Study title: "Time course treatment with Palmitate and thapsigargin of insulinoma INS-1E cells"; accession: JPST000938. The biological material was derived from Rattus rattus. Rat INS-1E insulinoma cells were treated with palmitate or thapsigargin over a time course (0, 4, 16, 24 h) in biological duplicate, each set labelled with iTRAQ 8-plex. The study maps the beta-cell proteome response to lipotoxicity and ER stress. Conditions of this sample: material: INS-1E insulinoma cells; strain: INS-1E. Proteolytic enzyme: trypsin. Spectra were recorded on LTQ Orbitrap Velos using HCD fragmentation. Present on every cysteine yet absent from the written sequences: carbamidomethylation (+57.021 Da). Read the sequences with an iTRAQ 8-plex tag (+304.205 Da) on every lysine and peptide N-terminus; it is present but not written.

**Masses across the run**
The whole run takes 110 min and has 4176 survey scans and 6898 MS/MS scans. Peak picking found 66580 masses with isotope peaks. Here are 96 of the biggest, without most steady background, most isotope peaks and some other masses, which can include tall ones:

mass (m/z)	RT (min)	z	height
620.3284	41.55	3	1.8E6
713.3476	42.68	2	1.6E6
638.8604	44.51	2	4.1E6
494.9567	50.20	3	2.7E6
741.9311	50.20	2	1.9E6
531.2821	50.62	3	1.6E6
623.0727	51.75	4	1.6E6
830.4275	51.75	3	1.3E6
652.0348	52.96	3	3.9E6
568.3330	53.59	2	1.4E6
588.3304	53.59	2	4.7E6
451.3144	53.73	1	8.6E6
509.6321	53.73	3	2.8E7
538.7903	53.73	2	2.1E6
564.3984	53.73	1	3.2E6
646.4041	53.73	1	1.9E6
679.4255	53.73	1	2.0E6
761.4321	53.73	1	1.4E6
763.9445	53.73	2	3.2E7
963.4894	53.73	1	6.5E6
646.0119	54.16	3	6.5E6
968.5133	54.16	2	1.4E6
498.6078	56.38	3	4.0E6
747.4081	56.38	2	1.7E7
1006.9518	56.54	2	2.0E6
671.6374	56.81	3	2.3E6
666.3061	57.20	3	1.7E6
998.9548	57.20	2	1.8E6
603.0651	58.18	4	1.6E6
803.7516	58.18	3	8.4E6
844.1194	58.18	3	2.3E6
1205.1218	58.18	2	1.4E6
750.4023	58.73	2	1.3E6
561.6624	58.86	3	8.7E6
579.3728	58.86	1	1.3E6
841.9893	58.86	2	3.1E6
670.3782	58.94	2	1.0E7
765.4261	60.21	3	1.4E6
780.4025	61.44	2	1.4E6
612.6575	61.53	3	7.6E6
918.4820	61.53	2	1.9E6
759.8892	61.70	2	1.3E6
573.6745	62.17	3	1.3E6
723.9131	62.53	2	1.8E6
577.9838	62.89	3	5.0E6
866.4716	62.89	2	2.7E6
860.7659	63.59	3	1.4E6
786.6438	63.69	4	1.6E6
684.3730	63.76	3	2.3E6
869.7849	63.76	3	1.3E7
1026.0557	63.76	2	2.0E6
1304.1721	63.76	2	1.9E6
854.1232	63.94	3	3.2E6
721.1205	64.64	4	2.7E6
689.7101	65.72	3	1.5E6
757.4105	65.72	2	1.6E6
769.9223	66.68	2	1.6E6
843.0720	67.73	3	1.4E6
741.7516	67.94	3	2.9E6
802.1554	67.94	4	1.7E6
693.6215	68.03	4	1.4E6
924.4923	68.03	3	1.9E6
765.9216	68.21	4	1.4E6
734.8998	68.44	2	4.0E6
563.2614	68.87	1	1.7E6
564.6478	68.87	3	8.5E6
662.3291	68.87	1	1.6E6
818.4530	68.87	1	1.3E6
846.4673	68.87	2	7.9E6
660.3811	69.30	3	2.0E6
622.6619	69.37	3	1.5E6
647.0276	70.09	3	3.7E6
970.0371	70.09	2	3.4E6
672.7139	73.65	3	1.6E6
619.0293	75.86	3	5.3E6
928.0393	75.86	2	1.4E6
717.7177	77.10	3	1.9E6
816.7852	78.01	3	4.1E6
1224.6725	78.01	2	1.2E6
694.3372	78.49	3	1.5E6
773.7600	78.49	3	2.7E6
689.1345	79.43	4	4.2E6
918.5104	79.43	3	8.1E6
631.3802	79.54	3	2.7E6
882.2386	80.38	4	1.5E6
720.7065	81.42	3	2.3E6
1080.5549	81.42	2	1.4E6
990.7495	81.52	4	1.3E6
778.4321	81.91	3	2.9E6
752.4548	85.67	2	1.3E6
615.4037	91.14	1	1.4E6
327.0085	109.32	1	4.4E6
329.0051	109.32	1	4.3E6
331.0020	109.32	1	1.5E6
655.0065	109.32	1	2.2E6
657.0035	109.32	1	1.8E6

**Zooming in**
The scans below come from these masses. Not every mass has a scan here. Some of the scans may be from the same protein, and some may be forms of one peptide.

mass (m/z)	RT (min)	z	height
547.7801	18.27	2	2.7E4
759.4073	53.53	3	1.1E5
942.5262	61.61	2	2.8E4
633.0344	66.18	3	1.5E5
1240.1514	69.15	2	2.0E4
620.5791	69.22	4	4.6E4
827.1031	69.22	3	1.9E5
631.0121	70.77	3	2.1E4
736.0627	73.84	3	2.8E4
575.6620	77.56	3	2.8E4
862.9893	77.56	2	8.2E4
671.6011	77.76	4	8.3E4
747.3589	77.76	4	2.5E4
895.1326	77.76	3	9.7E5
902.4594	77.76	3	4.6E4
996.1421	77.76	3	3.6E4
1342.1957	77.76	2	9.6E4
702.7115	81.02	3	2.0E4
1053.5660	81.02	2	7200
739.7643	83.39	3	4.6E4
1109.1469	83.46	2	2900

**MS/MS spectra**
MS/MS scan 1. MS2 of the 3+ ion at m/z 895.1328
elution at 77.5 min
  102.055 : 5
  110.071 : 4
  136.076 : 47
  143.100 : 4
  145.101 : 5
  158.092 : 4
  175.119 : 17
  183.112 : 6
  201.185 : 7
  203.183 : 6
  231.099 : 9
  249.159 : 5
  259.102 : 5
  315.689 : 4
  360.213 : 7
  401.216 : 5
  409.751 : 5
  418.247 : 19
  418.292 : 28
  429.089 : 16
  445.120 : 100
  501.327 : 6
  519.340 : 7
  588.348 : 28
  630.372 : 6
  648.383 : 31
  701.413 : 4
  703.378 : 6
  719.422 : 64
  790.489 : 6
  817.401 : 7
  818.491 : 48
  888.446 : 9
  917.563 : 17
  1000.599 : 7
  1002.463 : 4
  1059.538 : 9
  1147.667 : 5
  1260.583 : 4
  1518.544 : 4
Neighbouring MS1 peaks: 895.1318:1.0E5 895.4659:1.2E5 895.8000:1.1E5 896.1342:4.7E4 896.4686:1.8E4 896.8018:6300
Peak identities:
ion	m/z
E immonium	102.055
Y immonium	136.076
y1-NH3	158.092
y1	175.119
internal-TE	231.099
internal-NSG	259.102
y4-NH3	401.216
y4	418.247
b1	418.292
b2-H2O	501.327
b2	519.340
y6	588.348
b3-H2O	630.372
b3	648.383
b4-H2O	701.413
y7	703.378
b4	719.422
a5	790.489
y8	817.401
b5	818.491
y9	888.446
b6	917.563
b7-H2O	1000.599
y10	1002.463
y11	1059.538
b8	1147.667
y13	1260.583
ID: LTEAVVTEYLNSGNANDAVSGVR, 99%

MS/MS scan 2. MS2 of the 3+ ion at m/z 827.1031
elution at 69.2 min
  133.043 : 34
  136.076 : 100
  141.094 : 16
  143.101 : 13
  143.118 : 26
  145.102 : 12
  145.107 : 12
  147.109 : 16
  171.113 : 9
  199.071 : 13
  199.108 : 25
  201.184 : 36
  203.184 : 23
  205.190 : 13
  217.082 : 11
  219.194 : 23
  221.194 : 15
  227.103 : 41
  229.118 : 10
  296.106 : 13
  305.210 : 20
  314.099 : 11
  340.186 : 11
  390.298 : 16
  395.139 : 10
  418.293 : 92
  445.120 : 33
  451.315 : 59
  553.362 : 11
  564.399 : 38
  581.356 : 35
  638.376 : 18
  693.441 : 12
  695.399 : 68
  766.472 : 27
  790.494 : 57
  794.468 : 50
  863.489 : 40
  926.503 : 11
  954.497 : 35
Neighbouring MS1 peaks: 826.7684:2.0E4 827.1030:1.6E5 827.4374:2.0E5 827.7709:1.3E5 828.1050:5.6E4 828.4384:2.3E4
Peak identities:
ion	m/z
C(cam) immonium	133.043
Y immonium	136.076
internal-GI-CO	143.118
internal-GI	171.113
internal-DT-H2O	199.071
internal-PE-CO	199.108
internal-DT	217.082
internal-PE	227.103
internal-ID	229.118
whole tag	305.210
internal-PEL	340.186
a1	390.298
internal-CYA	395.139
b1	418.293
y1	451.315
a2	553.362
y2	564.399
b2	581.356
b3	638.376
y3	693.441
b4	695.399
a5	766.472
y4	790.494
b5	794.468
a6	926.503
b6	954.497
ID: LYGGVCYAGIDTDPELK, 99%

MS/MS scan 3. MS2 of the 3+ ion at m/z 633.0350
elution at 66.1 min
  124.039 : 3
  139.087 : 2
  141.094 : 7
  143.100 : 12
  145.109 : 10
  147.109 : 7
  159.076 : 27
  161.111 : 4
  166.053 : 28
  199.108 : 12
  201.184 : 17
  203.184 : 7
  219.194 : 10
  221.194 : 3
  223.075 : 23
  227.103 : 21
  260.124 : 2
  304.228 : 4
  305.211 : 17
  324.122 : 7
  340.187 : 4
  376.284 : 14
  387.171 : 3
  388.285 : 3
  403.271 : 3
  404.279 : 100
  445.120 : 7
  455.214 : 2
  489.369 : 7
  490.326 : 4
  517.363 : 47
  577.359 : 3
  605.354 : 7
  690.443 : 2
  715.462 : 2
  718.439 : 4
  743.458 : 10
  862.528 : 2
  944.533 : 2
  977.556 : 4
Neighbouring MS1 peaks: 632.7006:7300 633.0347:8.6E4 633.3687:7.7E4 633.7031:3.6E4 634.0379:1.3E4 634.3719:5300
Peak identities: -
ID: not identified

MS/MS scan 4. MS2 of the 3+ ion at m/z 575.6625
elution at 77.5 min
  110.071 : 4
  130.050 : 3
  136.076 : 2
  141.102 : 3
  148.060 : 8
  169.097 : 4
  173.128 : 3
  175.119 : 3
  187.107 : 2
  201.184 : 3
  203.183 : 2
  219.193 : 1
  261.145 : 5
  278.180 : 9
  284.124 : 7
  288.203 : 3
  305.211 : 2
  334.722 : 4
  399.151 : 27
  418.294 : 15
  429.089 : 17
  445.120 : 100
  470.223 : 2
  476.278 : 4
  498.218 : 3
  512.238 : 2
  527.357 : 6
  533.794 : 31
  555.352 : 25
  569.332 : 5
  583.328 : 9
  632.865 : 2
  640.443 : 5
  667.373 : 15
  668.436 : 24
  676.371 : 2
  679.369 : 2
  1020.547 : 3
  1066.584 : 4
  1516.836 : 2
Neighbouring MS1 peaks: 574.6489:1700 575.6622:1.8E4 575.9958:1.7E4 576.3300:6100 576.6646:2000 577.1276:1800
Peak identities:
ion	m/z
H immonium	110.071
y1-H2O	130.050
internal-PA-CO	141.102
y1	148.060
internal-PA	169.097
internal-VS	187.107
y2	261.145
b2++	278.180
internal-PAD	284.124
whole tag	305.211
b3++	334.722
internal-PADD	399.151
b1	418.294
b6++	476.278
internal-PADDV	498.218
a2	527.357
b7++	533.794
b2	555.352
b8++	583.328
b9++	632.865
a3	640.443
b10-H2O++	667.373
b3	668.436
b10++	676.371
b7	1066.584
ID: LHLPADDVVSIIE, 99%

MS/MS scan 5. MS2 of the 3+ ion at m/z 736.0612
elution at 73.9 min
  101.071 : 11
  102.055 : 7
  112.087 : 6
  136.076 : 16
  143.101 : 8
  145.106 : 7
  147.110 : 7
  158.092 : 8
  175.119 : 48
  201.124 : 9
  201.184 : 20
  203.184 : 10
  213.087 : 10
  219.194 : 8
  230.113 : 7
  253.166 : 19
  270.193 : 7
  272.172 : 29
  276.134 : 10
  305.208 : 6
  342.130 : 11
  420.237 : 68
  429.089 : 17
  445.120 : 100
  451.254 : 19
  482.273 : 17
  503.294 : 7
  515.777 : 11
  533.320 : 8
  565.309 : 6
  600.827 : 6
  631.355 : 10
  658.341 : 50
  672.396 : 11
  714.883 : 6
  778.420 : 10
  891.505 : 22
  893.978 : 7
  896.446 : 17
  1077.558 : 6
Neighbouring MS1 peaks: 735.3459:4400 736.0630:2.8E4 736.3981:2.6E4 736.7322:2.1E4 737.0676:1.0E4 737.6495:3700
Peak identities:
ion	m/z
Q immonium	101.071
E immonium	102.055
R-NH3 immonium	112.087
y1-NH3	158.092
y1	175.119
internal-VT	201.124
internal-PD	213.087
internal-TQ	230.113
internal-LR	270.193
internal-FQ	276.134
whole tag	305.208
internal-PDE	342.130
b1	420.237
b5++	451.254
internal-LRPD	482.273
y4	503.294
b6++	515.777
b2	533.320
b7++	565.309
b8++	600.827
y5	631.355
b9++	658.341
b3-NH3	672.396
b10++	714.883
y6	778.420
y7	891.505
y15++	893.978
y9	1077.558
ID: DLRPDEVADLFQVTQR, 99%

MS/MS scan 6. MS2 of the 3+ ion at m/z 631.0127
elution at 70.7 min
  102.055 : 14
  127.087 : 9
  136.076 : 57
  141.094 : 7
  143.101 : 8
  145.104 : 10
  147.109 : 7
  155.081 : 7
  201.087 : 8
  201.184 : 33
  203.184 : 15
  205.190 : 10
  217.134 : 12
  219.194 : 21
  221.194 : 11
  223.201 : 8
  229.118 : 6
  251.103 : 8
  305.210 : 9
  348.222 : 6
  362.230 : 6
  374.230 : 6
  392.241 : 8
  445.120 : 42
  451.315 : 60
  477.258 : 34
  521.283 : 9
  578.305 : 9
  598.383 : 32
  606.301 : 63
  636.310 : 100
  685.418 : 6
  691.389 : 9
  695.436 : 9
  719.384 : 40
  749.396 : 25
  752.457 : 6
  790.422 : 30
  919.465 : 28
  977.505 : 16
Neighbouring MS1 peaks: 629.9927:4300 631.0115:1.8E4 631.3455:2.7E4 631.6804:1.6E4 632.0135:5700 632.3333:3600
Peak identities:
ion	m/z
E immonium	102.055
whole tag	305.210
b1	362.230
y1	451.315
b2	477.258
a3	578.305
y2	598.383
b3	606.301
y3	685.418
a4	691.389
b4	719.384
b5	790.422
b6	919.465
ID: GDELAELSSSFK, 99%

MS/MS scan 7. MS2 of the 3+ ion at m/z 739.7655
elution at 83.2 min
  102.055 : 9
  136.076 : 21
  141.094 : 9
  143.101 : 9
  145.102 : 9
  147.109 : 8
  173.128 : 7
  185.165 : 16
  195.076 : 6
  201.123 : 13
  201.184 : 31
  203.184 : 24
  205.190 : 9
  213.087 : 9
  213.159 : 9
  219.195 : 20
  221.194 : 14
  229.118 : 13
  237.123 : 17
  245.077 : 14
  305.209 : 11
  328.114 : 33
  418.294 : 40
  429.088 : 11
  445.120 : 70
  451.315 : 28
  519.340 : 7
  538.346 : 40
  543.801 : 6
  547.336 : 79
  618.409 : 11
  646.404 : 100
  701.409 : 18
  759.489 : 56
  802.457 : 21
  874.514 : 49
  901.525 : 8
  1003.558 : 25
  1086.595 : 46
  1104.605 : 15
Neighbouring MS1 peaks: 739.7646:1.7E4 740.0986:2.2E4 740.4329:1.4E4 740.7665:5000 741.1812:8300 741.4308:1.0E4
Peak identities:
ion	m/z
E immonium	102.055
Y immonium	136.076
internal-TV-CO	173.128
internal-VI-CO	185.165
internal-TV	201.123
internal-VI	213.159
internal-EV	229.118
internal-DE	245.077
whole tag	305.209
b1	418.294
y1	451.315
a2	519.340
y2	538.346
b2	547.336
a3	618.409
b3	646.404
y3	701.409
b4	759.489
y4	802.457
b5	874.514
y5	901.525
b6	1003.558
b7-H2O	1086.595
b7	1104.605
ID: LEVIDETVLVTYSK, 99%

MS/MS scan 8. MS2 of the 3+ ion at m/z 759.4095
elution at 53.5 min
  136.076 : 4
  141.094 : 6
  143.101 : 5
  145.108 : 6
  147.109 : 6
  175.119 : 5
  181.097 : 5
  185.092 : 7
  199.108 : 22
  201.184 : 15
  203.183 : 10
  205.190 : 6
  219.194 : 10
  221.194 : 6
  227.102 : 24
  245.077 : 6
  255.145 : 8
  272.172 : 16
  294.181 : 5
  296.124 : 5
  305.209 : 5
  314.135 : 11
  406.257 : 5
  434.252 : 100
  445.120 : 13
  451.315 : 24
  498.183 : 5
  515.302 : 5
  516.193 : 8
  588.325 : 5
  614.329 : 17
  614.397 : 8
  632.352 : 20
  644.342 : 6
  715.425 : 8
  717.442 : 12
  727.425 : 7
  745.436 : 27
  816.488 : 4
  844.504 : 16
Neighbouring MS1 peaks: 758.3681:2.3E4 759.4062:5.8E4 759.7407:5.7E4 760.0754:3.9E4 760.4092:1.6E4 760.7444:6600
Peak identities:
ion	m/z
Y immonium	136.076
internal-PT-H2O	181.097
internal-PT	199.108
internal-PE	227.102
internal-PES-H2O	296.124
whole tag	305.209
internal-PES	314.135
a1	406.257
b1	434.252
y1	451.315
internal-PESSD	516.193
b3	632.352
y3	715.425
a4	717.442
b4-H2O	727.425
b4	745.436
b5	844.504
ID: EPTLVPESSDTTTYK, 99%

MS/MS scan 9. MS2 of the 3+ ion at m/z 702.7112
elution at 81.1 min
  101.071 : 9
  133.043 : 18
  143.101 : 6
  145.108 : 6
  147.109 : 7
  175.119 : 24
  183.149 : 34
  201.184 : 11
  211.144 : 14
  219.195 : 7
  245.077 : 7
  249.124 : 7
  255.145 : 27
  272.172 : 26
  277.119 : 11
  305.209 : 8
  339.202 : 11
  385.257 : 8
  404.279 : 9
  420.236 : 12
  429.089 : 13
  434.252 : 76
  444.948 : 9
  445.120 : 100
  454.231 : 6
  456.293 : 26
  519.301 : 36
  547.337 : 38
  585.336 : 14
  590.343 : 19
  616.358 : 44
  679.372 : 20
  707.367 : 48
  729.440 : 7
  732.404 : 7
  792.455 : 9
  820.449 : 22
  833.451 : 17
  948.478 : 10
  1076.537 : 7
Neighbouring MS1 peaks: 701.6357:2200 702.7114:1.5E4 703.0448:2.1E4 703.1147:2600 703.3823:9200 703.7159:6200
Peak identities:
ion	m/z
Q immonium	101.071
C(cam) immonium	133.043
y1	175.119
internal-LP-CO	183.149
internal-LP	211.144
internal-TF	249.124
y2-NH3	255.145
y2	272.172
internal-FE	277.119
whole tag	305.209
internal-PLQ	339.202
y3	385.257
b1	434.252
internal-PLQD	454.231
y4	456.293
b2	547.337
y5	585.336
a3	679.372
b3	707.367
y6	732.404
a4	792.455
b4	820.449
y7	833.451
y8	948.478
y9	1076.537
ID: ELCLPLQDTFEALPR, 99%

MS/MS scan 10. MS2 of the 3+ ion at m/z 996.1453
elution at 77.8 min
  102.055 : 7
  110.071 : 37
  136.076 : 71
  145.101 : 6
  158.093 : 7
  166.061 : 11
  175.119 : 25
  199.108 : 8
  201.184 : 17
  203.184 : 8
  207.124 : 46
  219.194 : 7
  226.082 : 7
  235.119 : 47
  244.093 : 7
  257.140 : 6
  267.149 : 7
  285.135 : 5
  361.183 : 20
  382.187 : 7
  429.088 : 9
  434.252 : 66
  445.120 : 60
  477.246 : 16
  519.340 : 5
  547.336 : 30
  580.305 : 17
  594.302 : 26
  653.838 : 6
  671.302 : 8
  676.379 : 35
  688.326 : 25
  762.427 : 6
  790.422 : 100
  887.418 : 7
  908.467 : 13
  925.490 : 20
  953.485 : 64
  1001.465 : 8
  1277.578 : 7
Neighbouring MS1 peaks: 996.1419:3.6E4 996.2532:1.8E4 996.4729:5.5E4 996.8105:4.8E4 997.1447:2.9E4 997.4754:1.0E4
Peak identities:
ion	m/z
E immonium	102.055
H immonium	110.071
Y immonium	136.076
y1-NH3	158.093
y1	175.119
internal-PT	199.108
internal-PH-CO	207.124
internal-EN-H2O	226.082
internal-PH	235.119
internal-EN	244.093
internal-HF-CO	257.140
internal-HF	285.135
y3	361.183
internal-PHF	382.187
b1	434.252
a2	519.340
b2	547.336
b7++	594.302
y6-NH3	671.302
b3	676.379
y6	688.326
a4	762.427
b4	790.422
y8	887.418
a5	925.490
b5	953.485
y9	1001.465
y11	1277.578
ID: EIENYPHFFLDFENAQPTEGER, 99%

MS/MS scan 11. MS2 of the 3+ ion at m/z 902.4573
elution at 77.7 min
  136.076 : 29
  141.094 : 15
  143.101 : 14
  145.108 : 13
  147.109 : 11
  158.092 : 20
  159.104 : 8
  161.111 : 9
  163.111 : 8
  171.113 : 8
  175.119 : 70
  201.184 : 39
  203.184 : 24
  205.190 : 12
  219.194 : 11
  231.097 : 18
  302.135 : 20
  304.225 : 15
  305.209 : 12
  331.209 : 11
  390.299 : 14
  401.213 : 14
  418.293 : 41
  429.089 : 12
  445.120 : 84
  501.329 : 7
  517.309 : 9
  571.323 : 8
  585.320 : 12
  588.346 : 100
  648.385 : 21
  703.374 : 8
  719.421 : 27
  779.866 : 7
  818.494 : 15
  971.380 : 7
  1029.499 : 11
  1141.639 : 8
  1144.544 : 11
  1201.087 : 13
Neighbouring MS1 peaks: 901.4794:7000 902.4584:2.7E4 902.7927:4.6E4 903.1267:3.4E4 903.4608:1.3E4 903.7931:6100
Peak identities:
ion	m/z
Y immonium	136.076
y1-NH3	158.092
internal-AV	171.113
y1	175.119
internal-TE	231.097
internal-TEA	302.135
whole tag	305.209
y3	331.209
a1	390.299
y4-NH3	401.213
b1	418.293
b2-H2O	501.329
y5	517.309
y6-NH3	571.323
y6	588.346
b3	648.385
y7	703.374
b4	719.421
b5	818.494
y20++	1029.499
y22++	1144.544
ID: LTEAVVTEYLNSGNANDAVSGVR, carrying a sodium ion in place of a proton (+21.982 Da) at an undetermined site, 40%

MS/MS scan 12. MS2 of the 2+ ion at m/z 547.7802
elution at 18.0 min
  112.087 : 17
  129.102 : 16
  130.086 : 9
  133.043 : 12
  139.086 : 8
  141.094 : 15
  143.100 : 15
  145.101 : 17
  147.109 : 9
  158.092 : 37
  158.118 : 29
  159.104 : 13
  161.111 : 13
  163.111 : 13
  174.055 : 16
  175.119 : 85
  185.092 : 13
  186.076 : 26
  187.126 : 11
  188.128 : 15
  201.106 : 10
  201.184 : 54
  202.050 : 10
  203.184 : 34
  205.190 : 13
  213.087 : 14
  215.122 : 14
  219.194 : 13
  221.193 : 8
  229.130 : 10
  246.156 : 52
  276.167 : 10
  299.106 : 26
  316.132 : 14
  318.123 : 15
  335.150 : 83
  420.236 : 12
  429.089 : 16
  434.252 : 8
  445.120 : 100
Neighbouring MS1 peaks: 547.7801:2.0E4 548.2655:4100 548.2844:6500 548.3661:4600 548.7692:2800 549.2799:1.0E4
Peak identities: -
ID: none found

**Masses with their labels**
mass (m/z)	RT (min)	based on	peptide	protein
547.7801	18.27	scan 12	not assigned	-
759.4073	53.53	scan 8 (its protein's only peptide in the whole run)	EPTLVPESSDTTTYK	Ndufv3 (rests on one peptide)
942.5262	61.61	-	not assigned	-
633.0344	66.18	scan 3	not assigned	-
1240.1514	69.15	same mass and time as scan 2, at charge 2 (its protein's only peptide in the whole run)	LYGGVCYAGIDTDPELK	Cpeb4 (rests on one peptide)
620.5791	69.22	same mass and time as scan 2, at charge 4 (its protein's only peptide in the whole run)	LYGGVCYAGIDTDPELK	Cpeb4 (rests on one peptide)
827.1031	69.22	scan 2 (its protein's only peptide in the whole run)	LYGGVCYAGIDTDPELK	Cpeb4 (rests on one peptide)
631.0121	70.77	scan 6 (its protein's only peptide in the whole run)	GDELAELSSSFK	Syne1 (rests on one peptide)
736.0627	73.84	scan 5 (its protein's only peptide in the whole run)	DLRPDEVADLFQVTQR	Fhit (rests on one peptide)
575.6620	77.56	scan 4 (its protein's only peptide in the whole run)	LHLPADDVVSIIE	Vgf (rests on one peptide)
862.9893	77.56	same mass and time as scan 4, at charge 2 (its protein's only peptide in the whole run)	LHLPADDVVSIIE	Vgf (rests on one peptide)
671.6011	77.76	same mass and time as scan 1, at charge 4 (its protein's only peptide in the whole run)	LTEAVVTEYLNSGNANDAVSGVR	Eif4g2 (rests on one peptide)
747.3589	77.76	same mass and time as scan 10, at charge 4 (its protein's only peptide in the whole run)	EIENYPHFFLDFENAQPTEGER	Cyria (rests on one peptide)
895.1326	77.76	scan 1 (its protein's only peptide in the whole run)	LTEAVVTEYLNSGNANDAVSGVR	Eif4g2 (rests on one peptide)
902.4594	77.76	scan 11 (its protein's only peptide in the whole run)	LTEAVVTEYLNSGNANDAVSGVR and a sodium ion in place of a proton (+21.982 Da), position not fixed by the fragments (only a guess)	Eif4g2, if the peptide is right (rests on one peptide)
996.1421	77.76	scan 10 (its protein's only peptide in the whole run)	EIENYPHFFLDFENAQPTEGER	Cyria (rests on one peptide)
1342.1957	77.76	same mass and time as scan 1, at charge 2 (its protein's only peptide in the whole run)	LTEAVVTEYLNSGNANDAVSGVR	Eif4g2 (rests on one peptide)
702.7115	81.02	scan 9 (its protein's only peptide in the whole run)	ELCLPLQDTFEALPR	Cnst (rests on one peptide)
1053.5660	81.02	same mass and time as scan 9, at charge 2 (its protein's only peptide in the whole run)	ELCLPLQDTFEALPR	Cnst (rests on one peptide)
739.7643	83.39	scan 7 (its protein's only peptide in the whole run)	LEVIDETVLVTYSK	Igf2r (rests on one peptide)
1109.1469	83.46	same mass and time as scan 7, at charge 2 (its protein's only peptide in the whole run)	LEVIDETVLVTYSK	Igf2r (rests on one peptide)